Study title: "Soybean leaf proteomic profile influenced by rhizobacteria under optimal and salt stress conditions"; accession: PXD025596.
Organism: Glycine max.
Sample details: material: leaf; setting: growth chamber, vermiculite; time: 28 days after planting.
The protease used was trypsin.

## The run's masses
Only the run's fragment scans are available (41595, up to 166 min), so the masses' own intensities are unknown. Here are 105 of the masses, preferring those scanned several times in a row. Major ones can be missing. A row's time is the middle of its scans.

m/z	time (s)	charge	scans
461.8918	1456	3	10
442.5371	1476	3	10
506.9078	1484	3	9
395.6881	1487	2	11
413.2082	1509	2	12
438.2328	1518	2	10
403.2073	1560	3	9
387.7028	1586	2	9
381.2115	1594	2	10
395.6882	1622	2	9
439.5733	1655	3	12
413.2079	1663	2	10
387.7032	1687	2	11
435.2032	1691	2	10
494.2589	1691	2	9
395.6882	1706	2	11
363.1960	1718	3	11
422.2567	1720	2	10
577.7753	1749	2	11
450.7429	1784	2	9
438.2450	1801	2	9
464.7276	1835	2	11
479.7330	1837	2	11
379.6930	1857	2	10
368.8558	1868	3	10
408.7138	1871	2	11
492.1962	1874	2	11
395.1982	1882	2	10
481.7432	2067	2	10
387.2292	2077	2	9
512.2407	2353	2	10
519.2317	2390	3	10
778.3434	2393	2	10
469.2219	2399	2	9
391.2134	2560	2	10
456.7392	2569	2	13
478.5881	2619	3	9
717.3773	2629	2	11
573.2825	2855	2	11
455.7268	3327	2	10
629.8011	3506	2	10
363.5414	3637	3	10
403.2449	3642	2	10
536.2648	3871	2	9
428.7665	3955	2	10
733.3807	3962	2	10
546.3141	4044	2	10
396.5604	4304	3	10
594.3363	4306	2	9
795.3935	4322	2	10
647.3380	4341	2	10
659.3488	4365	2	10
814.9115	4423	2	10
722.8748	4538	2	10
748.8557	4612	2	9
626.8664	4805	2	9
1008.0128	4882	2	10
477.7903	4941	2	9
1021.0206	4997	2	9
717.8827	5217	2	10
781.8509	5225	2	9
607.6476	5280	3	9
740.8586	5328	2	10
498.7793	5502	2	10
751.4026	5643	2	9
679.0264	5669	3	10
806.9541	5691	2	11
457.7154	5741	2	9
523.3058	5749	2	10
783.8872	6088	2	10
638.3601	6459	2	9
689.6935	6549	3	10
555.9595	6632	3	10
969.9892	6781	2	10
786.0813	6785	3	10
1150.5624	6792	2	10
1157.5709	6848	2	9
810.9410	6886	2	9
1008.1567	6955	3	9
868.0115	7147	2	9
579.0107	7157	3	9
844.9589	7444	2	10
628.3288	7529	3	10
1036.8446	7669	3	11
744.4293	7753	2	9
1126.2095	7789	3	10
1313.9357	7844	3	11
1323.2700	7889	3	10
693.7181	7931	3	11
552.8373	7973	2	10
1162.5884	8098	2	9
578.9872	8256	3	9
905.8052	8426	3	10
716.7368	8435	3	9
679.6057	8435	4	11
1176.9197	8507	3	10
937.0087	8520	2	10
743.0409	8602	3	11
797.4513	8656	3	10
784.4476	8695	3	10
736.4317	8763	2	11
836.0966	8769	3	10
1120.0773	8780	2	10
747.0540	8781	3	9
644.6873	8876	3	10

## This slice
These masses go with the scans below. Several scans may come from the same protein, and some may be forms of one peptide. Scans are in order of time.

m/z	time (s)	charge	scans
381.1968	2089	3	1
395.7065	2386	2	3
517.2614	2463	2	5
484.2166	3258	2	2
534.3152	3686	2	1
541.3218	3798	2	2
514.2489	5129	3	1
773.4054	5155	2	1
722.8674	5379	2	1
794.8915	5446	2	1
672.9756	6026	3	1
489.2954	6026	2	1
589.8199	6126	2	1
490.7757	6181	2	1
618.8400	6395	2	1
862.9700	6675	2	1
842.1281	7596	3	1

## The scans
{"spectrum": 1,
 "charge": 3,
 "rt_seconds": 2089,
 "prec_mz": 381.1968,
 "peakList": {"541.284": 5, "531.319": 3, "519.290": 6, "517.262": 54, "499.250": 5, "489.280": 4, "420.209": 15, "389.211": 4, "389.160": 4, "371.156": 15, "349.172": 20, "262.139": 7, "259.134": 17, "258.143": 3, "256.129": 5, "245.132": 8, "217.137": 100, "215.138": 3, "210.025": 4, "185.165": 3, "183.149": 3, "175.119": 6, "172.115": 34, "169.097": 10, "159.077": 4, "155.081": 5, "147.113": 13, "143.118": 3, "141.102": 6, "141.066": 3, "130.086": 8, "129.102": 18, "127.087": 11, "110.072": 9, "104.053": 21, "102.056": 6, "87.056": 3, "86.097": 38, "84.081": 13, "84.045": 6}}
ID: GQWRPPASDK
Probability: 95%
Lower-ranked matches: none
Protein: MPN domain-containing protein (LOC100800636, I1K5M0)
Identified fragments:
immonium Q-NH3: 84.045
immonium K-NH3: 84.081
y_1-H2O: 129.102
y_1-NH3: 130.086
y_1: 147.113
int. PAS: 256.129
y_5++: 259.134
y_2: 262.139
y_3: 349.172
int. PASD: 371.156
y_4: 420.209
y_5-H2O: 499.250
y_5: 517.262

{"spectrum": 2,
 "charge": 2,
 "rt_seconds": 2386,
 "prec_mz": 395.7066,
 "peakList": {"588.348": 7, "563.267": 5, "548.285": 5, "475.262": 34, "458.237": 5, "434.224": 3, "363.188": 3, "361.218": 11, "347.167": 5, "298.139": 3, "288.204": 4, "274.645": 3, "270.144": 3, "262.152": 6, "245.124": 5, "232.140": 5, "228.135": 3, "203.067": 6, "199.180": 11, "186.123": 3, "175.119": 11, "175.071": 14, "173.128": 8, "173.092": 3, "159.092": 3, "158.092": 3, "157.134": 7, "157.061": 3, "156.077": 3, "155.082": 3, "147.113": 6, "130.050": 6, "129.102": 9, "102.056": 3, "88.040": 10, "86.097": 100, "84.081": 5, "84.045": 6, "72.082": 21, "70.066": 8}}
ID: DSINVSR
Probability: 98%
Lower-ranked matches: none
Protein: NADP-dependent oxidoreductase domain-containing protein (LOC100803649, I1LTT8)
Identified fragments:
immonium V: 72.082
immonium L/I: 86.097
a_1: 88.040
y_1-NH3: 158.092
a_2: 175.071
y_1: 175.119
b_2: 203.067
int. IN: 228.135
y_2-NH3: 245.124
y_2: 262.152
b_3-H2O: 298.139
y_3: 361.218
y_4-NH3: 458.237
y_4: 475.262
y_5: 588.348

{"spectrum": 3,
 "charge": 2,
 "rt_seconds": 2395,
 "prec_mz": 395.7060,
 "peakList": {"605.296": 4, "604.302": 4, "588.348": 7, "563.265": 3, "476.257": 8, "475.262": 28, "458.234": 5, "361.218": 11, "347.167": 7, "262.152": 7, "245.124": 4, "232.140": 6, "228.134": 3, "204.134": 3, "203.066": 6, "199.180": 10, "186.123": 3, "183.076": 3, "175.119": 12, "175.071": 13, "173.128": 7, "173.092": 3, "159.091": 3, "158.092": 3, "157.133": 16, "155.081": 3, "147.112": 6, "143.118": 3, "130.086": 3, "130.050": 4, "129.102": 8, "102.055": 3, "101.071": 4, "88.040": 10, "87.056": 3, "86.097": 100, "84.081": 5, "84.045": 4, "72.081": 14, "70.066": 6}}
Same precursor as scan 2 and at about the same time. The peaks in common include scan 2's b_2, y_1, y_2, y_3, y_4 and y_5.
ID: DSINVSR
Probability: 98%
Lower-ranked matches: none
Protein: NADP-dependent oxidoreductase domain-containing protein (LOC100803649, I1LTT8)
Identified fragments:
immonium V: 72.081
immonium L/I: 86.097
immonium N: 87.056
a_1: 88.040
y_1-NH3: 158.092
a_2: 175.071
y_1: 175.119
b_2: 203.066
int. IN: 228.134
y_2-NH3: 245.124
y_2: 262.152
y_3: 361.218
y_4-NH3: 458.234
y_4: 475.262
y_5: 588.348

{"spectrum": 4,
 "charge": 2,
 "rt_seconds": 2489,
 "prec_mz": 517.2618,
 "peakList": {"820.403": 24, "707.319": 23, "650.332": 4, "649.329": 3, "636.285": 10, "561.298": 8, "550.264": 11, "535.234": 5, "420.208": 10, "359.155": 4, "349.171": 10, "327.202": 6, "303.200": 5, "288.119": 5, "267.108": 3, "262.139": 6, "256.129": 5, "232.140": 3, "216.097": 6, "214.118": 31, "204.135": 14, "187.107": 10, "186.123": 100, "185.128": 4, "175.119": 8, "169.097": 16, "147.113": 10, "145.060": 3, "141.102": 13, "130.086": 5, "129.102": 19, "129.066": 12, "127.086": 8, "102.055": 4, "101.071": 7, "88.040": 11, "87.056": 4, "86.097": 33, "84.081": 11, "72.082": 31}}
ID: NVIATDASDK
Probability: 99%
Lower-ranked matches: none
Protein: Methyltransferase type 11 domain-containing protein (C6TDR3)
Identified fragments:
immonium V: 72.082
immonium K-NH3: 84.081
immonium L/I: 86.097
a_1: 87.056
immonium D: 88.040
y_1-H2O: 129.102
y_1-NH3: 130.086
y_1: 147.113
int. IA: 185.128
a_2: 186.123
b_2: 214.118
y_2: 262.139
int. ATD: 288.119
b_3: 327.202
y_3: 349.171
int. ATDA: 359.155
y_4: 420.208
y_5: 535.234
y_6: 636.285
y_7: 707.319
y_8: 820.403

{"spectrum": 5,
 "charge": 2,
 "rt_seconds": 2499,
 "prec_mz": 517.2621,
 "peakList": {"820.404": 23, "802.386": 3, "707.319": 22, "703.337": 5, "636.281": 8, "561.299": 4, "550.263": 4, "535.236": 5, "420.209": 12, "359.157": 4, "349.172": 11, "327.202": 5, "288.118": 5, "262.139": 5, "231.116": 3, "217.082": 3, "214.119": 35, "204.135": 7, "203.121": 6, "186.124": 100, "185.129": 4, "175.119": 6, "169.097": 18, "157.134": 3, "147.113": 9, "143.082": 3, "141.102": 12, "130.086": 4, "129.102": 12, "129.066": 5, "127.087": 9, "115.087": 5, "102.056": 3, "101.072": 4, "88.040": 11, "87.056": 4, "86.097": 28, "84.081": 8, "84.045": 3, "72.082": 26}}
The same precursor as scan 4 and at about the same time. Recurring here: that scan's y_1, y_2, y_3, y_4, y_5, y_6, y_7 and y_8.
ID: NVIATDASDK
Probability: 99%
Lower-ranked matches: none
Protein: Methyltransferase type 11 domain-containing protein (C6TDR3)
Identified fragments:
immonium V: 72.082
immonium K-NH3: 84.081
immonium L/I: 86.097
a_1: 87.056
immonium D: 88.040
y_1-H2O: 129.102
y_1-NH3: 130.086
y_1: 147.113
int. IA-CO: 157.134
int. IA: 185.129
a_2: 186.124
b_2: 214.119
int. TD: 217.082
y_2: 262.139
int. ATD: 288.118
b_3: 327.202
y_3: 349.172
int. ATDA: 359.157
y_4: 420.209
y_5: 535.236
y_6: 636.281
y_7: 707.319
y_8-H2O: 802.386
y_8: 820.404

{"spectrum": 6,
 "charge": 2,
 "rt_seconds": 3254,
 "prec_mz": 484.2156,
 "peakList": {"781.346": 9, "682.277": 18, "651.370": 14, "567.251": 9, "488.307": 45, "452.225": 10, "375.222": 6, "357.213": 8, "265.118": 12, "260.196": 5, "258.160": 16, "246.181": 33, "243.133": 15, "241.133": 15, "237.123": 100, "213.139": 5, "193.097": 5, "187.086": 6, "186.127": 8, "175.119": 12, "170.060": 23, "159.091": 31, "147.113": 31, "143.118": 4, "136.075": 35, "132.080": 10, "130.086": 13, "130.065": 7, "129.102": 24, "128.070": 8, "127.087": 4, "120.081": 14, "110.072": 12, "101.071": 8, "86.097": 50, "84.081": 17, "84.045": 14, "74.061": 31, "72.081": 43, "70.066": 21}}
ID: WVDDNYR
Probability: 99%
Lower-ranked matches: none
Protein: Methyltransferase type 11 domain-containing protein (C6TDR3)
Identified fragments:
immonium V: 72.081
immonium Y: 136.075
immonium W: 159.091
y_1: 175.119
a_2: 258.160
y_3: 452.225
y_4: 567.251
y_5: 682.277
y_6: 781.346

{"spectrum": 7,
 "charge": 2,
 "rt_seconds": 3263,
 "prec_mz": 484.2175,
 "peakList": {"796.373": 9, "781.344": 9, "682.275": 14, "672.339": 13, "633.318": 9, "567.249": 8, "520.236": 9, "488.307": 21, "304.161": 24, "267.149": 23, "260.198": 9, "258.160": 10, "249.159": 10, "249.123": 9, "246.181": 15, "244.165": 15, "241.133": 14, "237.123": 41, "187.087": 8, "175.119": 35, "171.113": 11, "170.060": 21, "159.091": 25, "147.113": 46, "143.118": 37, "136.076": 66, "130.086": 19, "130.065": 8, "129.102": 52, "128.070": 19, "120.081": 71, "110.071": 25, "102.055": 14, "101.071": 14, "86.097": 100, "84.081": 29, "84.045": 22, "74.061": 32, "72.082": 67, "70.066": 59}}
Same precursor as scan 6 and at about the same time. Recurring here: that scan's y_1, y_4, y_5 and y_6.
ID: WVDDNYR
Probability: 99%
Lower-ranked matches: none
Protein: Methyltransferase type 11 domain-containing protein (C6TDR3)
Identified fragments:
immonium V: 72.082
immonium Y: 136.076
immonium W: 159.091
y_1: 175.119
a_2: 258.160
y_4: 567.249
y_5: 682.275
y_6: 781.344

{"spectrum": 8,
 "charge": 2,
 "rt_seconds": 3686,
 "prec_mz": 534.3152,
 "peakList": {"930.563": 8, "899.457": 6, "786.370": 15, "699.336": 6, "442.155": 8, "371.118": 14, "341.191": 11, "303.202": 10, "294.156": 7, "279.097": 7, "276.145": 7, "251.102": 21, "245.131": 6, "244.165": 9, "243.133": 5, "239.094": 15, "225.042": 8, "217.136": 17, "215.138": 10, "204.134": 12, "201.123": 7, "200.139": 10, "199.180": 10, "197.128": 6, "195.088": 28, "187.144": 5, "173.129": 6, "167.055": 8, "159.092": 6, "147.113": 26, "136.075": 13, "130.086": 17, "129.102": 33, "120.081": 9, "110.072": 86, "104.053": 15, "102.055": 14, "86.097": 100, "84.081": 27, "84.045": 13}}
ID: HGVSIATVGVK
Probability: 99%
Lower-ranked matches: none
Protein: NADP-dependent oxidoreductase domain-containing protein (LOC100803649, I1LTT8)
Identified fragments:
immonium K-NH3: 84.081
immonium L/I: 86.097
immonium H: 110.072
y_1-H2O: 129.102
y_1-NH3: 130.086
y_1: 147.113
int. SI-CO: 173.129
b_2: 195.088
int. SI: 201.123
b_3-H2O: 276.145
b_3: 294.156
y_3: 303.202
y_10: 930.563

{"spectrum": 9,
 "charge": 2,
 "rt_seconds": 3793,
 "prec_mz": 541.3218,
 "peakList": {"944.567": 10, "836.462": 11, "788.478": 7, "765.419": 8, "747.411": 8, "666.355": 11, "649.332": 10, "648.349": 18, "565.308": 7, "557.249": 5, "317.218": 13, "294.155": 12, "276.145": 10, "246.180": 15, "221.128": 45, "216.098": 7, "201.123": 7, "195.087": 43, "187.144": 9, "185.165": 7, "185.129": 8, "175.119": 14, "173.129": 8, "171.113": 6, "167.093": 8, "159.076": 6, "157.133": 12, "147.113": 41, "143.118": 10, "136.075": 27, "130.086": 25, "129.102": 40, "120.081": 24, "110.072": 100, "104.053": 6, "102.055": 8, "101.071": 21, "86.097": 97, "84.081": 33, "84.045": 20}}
ID: HGVSIATVAVK
Probability: 99%
Lower-ranked matches: none
Protein: a variant or close relative of NADP-dependent oxidoreductase domain-containing protein (LOC100803649, I1LTT8)
Identified fragments:
immonium K-NH3: 84.081
immonium L/I: 86.097
immonium H: 110.072
y_1-H2O: 129.102
y_1-NH3: 130.086
int. VA-CO: 143.118
y_1: 147.113
int. IA-CO: 157.133
a_2: 167.093
int. VA: 171.113
int. SI-CO: 173.129
int. IA: 185.129
b_2: 195.087
int. SI: 201.123
y_2: 246.180
b_3-H2O: 276.145
b_3: 294.155
y_3: 317.218
b_6: 565.308
b_7-H2O: 648.349
b_7: 666.355
b_8-H2O: 747.411
b_8: 765.419
y_8: 788.478
b_9: 836.462
y_10: 944.567

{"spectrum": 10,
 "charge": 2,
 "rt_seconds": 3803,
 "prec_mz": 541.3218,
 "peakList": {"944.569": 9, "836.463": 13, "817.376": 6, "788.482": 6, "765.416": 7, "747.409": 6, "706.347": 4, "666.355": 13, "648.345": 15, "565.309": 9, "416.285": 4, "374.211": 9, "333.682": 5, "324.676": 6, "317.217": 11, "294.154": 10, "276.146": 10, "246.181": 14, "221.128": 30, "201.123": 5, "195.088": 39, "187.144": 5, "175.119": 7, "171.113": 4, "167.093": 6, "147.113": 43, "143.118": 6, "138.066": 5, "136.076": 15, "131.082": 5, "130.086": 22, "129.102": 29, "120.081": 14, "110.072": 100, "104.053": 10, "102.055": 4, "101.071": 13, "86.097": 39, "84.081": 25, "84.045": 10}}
The same precursor as scan 9 and at about the same time. Recurring here: scan 9's b_7, b_8, b_9, y_1, y_2, y_3, y_8 and y_10.
ID: HGVSIATVAVK
Probability: 99%
Lower-ranked matches: none
Protein: a variant or close relative of NADP-dependent oxidoreductase domain-containing protein (LOC100803649, I1LTT8)
Identified fragments:
immonium K-NH3: 84.081
immonium L/I: 86.097
immonium H: 110.072
y_1-H2O: 129.102
y_1-NH3: 130.086
int. VA-CO: 143.118
y_1: 147.113
a_2: 167.093
int. VA: 171.113
b_2: 195.088
int. SI: 201.123
y_2: 246.181
b_3-H2O: 276.146
b_3: 294.154
y_3: 317.217
b_7-H2O++: 324.676
b_7++: 333.682
b_8-H2O++: 374.211
y_4: 416.285
b_6: 565.309
b_7-H2O: 648.345
b_7: 666.355
b_8-H2O: 747.409
b_8: 765.416
y_8: 788.482
b_9: 836.463
y_10: 944.569

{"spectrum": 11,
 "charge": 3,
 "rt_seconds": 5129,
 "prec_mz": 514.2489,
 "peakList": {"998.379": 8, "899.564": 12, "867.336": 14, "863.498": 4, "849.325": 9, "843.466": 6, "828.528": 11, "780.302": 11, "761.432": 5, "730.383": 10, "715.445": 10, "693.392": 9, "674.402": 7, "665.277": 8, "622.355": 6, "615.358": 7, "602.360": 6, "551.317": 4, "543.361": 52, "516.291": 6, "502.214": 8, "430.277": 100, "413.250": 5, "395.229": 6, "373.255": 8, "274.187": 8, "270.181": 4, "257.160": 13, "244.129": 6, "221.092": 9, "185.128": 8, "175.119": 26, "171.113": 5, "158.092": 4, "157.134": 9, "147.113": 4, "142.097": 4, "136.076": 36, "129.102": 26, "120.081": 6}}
ID: KDEEYDSMLGVVR
Probability: 99%
Lower-ranked matches: none
Protein: Uncharacterized protein (LOC100777972, I1JT95)
Identified fragments:
immonium Y: 136.076
y_1-NH3: 158.092
int. LG: 171.113
y_1: 175.119
b_2: 244.129
y_2-NH3: 257.160
int. LGV: 270.181
y_2: 274.187
y_3: 373.255
y_4-NH3: 413.250
y_4: 430.277
b_4: 502.214
y_5: 543.361
b_5: 665.277
y_6: 674.402
y_7: 761.432
b_6: 780.302
b_7-H2O: 849.325
b_7: 867.336
b_8: 998.379
Probable co-eluting peptide: YGLAAGVFTK (2+), giving y_1 147.113, b_2 221.092, y_3 395.229, y_5 551.317, y_6 622.355, y_7 693.392, y_9 863.498

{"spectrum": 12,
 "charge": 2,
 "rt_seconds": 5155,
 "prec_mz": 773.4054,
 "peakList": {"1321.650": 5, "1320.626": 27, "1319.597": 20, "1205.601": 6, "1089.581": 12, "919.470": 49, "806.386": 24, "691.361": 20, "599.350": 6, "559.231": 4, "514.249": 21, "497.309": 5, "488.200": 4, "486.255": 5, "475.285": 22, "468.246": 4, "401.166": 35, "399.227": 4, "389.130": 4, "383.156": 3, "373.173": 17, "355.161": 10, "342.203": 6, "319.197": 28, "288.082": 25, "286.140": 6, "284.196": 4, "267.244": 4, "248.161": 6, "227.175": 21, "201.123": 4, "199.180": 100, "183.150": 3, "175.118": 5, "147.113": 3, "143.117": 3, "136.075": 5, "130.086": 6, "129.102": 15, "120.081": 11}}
ID: LIDDGIIDSEGVATK
Probability: 99%
Lower-ranked matches: none
Protein: Uncharacterized protein (LOC100806089, I1N4J3)
Identified fragments:
y_1-H2O: 129.102
y_1-NH3: 130.086
y_1: 147.113
a_2: 199.180
b_2: 227.175
y_2: 248.161
int. GII: 284.196
int. DGI: 286.140
int. DDG: 288.082
y_3: 319.197
b_3: 342.203
int. SEGV: 373.173
int. DSEG: 389.130
int. IDDG: 401.166
y_5: 475.285
a_5: 486.255
b_5: 514.249
y_7: 691.361
y_8: 806.386
y_9: 919.470
y_11: 1089.581

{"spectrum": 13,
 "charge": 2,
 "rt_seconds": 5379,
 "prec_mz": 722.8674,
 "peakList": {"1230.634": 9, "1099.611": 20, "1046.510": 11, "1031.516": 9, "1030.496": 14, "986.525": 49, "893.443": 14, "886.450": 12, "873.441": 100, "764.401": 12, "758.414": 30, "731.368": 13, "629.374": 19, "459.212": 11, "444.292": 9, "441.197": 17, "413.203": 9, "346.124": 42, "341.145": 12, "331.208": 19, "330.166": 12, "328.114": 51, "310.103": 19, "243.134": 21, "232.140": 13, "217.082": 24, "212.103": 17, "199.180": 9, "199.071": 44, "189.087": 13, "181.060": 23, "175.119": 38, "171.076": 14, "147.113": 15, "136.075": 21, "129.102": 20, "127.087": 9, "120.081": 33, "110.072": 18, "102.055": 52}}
ID: ESELIDENALGVR
Probability: 99%
Lower-ranked matches: none
Protein: isopentenyl-diphosphate Delta-isomerase (LOC100783078, I1L6A2)
Identified fragments:
a_1: 102.055
y_1: 175.119
a_2: 189.087
b_2-H2O: 199.071
b_2: 217.082
int. EL: 243.134
b_3-H2O: 328.114
int. SEL: 330.166
y_3: 331.208
b_3: 346.124
b_4-H2O: 441.197
y_4: 444.292
b_4: 459.212
y_6: 629.374
y_7: 758.414
y_8: 873.441
y_9: 986.525
y_10: 1099.611

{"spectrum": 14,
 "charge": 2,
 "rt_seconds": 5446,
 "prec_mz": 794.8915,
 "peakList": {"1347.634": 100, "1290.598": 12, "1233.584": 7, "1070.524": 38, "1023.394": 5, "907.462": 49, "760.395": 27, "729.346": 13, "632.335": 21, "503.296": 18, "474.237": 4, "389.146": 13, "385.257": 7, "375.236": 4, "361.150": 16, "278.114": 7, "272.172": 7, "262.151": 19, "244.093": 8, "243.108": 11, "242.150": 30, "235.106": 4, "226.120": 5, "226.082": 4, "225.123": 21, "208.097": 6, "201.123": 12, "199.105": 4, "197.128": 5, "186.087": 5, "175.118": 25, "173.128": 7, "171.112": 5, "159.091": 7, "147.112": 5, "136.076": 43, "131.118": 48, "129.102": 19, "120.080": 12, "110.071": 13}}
ID: LQGGYYFQEQLSR
Probability: 99%
Lower-ranked matches: none
Protein: Uncharacterized protein (LOC100777972, I1JT95)
Identified fragments:
immonium F: 120.080
immonium Y: 136.076
int. LS-CO: 173.128
y_1: 175.118
int. QG: 186.087
int. LS: 201.123
b_2-NH3: 225.123
b_2: 242.150
int. QGG: 243.108
y_2: 262.151
int. GGY: 278.114
y_3: 375.236
y_4: 503.296
y_5: 632.335
y_12-H2O++: 729.346
y_6: 760.395
y_7: 907.462
y_8: 1070.524
y_9: 1233.584
y_10: 1290.598
y_11: 1347.634

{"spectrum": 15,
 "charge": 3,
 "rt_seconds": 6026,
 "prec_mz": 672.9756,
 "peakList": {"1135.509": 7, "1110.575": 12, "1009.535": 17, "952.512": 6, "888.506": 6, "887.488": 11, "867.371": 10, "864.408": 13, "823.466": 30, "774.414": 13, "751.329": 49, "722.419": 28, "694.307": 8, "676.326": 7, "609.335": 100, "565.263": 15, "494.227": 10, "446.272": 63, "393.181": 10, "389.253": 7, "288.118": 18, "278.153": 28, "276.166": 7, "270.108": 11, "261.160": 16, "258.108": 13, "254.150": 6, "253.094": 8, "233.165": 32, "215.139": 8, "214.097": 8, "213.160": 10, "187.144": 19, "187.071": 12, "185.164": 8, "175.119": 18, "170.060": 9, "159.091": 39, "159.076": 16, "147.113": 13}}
ID: WWDHLEQGTLGEATDMK
Probability: 99%
Lower-ranked matches: none
Protein: isopentenyl-diphosphate Delta-isomerase (LOC100783078, I1L6A2)
Identified fragments:
y_1: 147.113
immonium W: 159.091
int. GEA: 258.108
int. ATD-H2O: 270.108
y_2: 278.153
int. ATD: 288.118
y_3: 393.181
y_4: 494.227
y_5: 565.263
y_6: 694.307
y_7: 751.329
y_8: 864.408
b_6: 867.371

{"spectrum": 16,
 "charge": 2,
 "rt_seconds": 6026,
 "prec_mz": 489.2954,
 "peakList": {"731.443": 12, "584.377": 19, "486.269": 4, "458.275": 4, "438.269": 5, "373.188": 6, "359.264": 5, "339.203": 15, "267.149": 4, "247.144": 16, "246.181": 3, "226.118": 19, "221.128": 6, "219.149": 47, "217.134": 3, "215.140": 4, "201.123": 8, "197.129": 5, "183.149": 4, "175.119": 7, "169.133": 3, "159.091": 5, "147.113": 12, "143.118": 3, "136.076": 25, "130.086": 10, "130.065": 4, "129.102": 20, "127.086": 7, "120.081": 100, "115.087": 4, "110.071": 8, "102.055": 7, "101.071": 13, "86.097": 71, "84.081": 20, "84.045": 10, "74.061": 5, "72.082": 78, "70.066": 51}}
ID: VFFPQIVK
Probability: 99%
Lower-ranked matches: none
Protein: Uncharacterized protein (LOC100806089, I1N4J3)
Identified fragments:
immonium P: 70.066
immonium V: 72.082
immonium Q-NH3: 84.045
immonium K-NH3: 84.081
immonium L/I: 86.097
immonium Q: 101.071
immonium F: 120.081
y_1-H2O: 129.102
y_1-NH3: 130.086
y_1: 147.113
a_2: 219.149
int. PQ: 226.118
y_2: 246.181
b_2: 247.144
int. PQI: 339.203
y_3: 359.264
int. FPQ: 373.188
int. PQIV: 438.269
int. FPQI: 486.269
y_5: 584.377
y_6: 731.443

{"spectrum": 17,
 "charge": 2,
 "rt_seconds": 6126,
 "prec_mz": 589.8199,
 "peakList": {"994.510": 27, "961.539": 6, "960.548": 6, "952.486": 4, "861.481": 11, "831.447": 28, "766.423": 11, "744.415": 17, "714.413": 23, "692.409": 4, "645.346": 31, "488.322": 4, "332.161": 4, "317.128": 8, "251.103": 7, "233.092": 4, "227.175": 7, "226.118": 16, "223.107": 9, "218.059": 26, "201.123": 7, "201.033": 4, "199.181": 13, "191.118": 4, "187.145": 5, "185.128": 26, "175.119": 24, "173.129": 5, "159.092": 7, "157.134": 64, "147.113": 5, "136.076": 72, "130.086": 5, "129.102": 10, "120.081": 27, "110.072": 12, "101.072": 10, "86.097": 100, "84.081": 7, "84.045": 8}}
ID: AIYSVGNWIR
Probability: 99%
Lower-ranked matches: none
Protein: Uncharacterized protein (LOC100777972, I1JT95)
Identified fragments:
immonium L/I: 86.097
immonium Y: 136.076
a_2: 157.134
immonium W: 159.092
y_1: 175.119
b_2: 185.128
int. YS-CO: 223.107
int. YS-H2O: 233.092
int. YS: 251.103
y_5: 645.346
y_6: 744.415
y_7: 831.447
y_8: 994.510

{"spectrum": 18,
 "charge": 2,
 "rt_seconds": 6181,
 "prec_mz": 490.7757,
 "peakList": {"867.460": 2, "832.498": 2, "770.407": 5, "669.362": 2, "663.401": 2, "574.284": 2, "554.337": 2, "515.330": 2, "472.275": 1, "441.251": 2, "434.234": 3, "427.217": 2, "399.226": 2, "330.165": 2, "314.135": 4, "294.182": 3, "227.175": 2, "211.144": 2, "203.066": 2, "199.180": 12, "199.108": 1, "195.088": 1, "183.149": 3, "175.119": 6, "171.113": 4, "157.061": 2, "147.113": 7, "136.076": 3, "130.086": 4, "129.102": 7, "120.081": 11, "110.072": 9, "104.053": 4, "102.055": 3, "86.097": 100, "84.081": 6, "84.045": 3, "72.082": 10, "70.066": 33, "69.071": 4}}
ID: IPTDLFFK
Probability: 99%
Lower-ranked matches: none
Protein: Ubiquinol oxidase 2, mitochondrial (AOX2, Q41266)
Identified fragments:
immonium P: 70.066
immonium K-NH3: 84.081
immonium L/I: 86.097
immonium F: 120.081
y_1-H2O: 129.102
y_1-NH3: 130.086
y_1: 147.113
int. PT-CO: 171.113
a_2: 183.149
int. PT: 199.108
b_2: 211.144
y_2: 294.182
int. PTD: 314.135
int. TDL: 330.165
a_4: 399.226
b_4: 427.217
y_7++: 434.234
y_3: 441.251
y_4: 554.337
int. PTDLF: 574.284
y_5: 669.362
y_6: 770.407
y_7: 867.460

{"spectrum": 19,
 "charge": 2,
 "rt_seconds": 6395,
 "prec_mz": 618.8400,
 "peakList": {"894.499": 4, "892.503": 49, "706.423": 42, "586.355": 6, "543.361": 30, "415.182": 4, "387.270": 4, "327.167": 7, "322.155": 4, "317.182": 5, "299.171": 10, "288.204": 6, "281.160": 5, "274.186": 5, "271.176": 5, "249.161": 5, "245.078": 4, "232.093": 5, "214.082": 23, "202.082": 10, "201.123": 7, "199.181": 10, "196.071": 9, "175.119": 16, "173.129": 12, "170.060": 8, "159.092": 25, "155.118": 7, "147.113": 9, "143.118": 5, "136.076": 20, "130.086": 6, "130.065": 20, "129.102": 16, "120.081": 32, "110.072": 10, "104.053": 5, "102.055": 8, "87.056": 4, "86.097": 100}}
ID: GSSIWYGVVLR
Probability: 99%
Lower-ranked matches: none
Protein: Uncharacterized protein (LOC100777972, I1JT95)
Identified fragments:
immonium L/I: 86.097
immonium Y: 136.076
immonium W: 159.092
int. SI-CO: 173.129
y_1: 175.119
int. SI: 201.123
b_3-H2O: 214.082
b_3: 232.093
y_2-NH3: 271.176
y_2: 288.204
b_4-H2O: 327.167
y_3: 387.270
y_5: 543.361
y_6: 706.423
y_7: 892.503

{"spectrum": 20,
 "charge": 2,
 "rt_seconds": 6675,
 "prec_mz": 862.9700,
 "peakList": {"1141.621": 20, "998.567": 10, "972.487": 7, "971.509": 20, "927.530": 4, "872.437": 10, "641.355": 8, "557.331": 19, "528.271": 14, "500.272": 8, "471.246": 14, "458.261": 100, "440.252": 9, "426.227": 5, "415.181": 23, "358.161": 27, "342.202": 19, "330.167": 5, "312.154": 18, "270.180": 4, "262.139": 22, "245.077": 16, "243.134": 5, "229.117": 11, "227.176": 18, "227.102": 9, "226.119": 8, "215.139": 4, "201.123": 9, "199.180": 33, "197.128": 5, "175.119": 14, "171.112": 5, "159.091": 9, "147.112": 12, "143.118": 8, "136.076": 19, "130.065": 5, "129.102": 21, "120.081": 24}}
ID: LLDELGIVAEDVPVDK
Probability: 99%
Lower-ranked matches: none
Protein: isopentenyl-diphosphate Delta-isomerase (LOC100783078, I1L6A2)
Identified fragments:
y_1-H2O: 129.102
int. LG-CO: 143.118
y_1: 147.112
int. LG: 171.112
int. VP: 197.128
a_2: 199.180
int. LD-CO: 201.123
int. EL-CO: 215.139
b_2: 227.176
int. LD: 229.117
int. EL: 243.134
int. DE: 245.077
y_2: 262.139
int. GIV: 270.180
int. DVP: 312.154
b_3: 342.202
int. LDE: 358.161
int. DELG: 415.181
y_4-H2O: 440.252
y_4: 458.261
b_4: 471.246
y_5: 557.331
b_6: 641.355
y_8: 872.437
y_9: 971.509
y_11: 1141.621

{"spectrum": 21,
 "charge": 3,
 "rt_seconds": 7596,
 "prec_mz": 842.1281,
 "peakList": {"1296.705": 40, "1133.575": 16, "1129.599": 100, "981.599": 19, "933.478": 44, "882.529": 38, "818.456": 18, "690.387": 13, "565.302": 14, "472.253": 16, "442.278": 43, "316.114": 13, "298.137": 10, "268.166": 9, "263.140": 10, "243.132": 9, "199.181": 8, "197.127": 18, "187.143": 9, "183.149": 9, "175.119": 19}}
ID: KLLDELGIVAEDVPVDQFTPLGR
Probability: 90%
Lower-ranked matches: none
Protein: a variant or close relative of isopentenyl-diphosphate Delta-isomerase (LOC100783078, I1L6A2)
Identified fragments:
y_1: 175.119
int. VP: 197.127
int. EL: 243.132
int. PLG: 268.166
int. AED: 316.114
y_4: 442.278
y_10++: 565.302
y_6: 690.387
y_7: 818.456
b_8: 882.529
y_8: 933.478
b_9: 981.599
y_10: 1129.599
y_21-NH3++: 1133.575
b_12: 1296.705

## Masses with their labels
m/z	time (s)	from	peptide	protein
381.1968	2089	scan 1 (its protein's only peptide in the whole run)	GQWRPPASDK	MPN domain-containing protein (I1K5M0) (rests on one peptide)
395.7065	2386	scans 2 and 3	DSINVSR	NADP-dependent oxidoreductase domain-containing protein (I1LTT8)
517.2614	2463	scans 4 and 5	NVIATDASDK	Methyltransferase type 11 domain-containing protein (C6TDR3)
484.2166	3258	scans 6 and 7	WVDDNYR	Methyltransferase type 11 domain-containing protein (C6TDR3)
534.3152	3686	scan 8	HGVSIATVGVK	NADP-dependent oxidoreductase domain-containing protein (I1LTT8)
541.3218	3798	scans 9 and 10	HGVSIATVAVK	a variant or close relative of NADP-dependent oxidoreductase domain-containing protein (I1LTT8)
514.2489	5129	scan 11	KDEEYDSMLGVVR	Uncharacterized protein (I1JT95)
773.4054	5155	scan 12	LIDDGIIDSEGVATK	Uncharacterized protein (I1N4J3)
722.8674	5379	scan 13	ESELIDENALGVR	isopentenyl-diphosphate Delta-isomerase (I1L6A2)
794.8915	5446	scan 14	LQGGYYFQEQLSR	Uncharacterized protein (I1JT95)
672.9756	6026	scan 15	WWDHLEQGTLGEATDMK	isopentenyl-diphosphate Delta-isomerase (I1L6A2)
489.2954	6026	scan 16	VFFPQIVK	Uncharacterized protein (I1N4J3)
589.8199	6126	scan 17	AIYSVGNWIR	Uncharacterized protein (I1JT95)
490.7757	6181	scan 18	IPTDLFFK	AOX2
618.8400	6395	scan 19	GSSIWYGVVLR	Uncharacterized protein (I1JT95)
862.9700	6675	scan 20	LLDELGIVAEDVPVDK	isopentenyl-diphosphate Delta-isomerase (I1L6A2)
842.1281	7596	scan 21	KLLDELGIVAEDVPVDQFTPLGR	a variant or close relative of isopentenyl-diphosphate Delta-isomerase (I1L6A2)

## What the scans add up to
- Scans 2, 3, 8, 9 and 10: 3 peptides of NADP-dependent oxidoreductase domain-containing protein (LOC100803649, I1LTT8) or of its close relatives.
- Scans 4, 5, 6 and 7: 2 peptides of Methyltransferase type 11 domain-containing protein (C6TDR3). These scans cover residues 57-66 and 169-175 of its 286 residues.
- Scans 11, 14, 17 and 19: 4 peptides of Uncharacterized protein (LOC100777972, I1JT95). These scans cover residues 7-16, 29-41, 76-86 and 238-250 of its 276 residues.
- Scans 12 and 16: 2 peptides of Uncharacterized protein (LOC100806089, I1N4J3). These scans cover residues 153-167 and 193-200 of its 444 residues.
- Scans 13, 15, 20 and 21: 4 peptides of isopentenyl-diphosphate Delta-isomerase (LOC100783078, I1L6A2) or of its close relatives.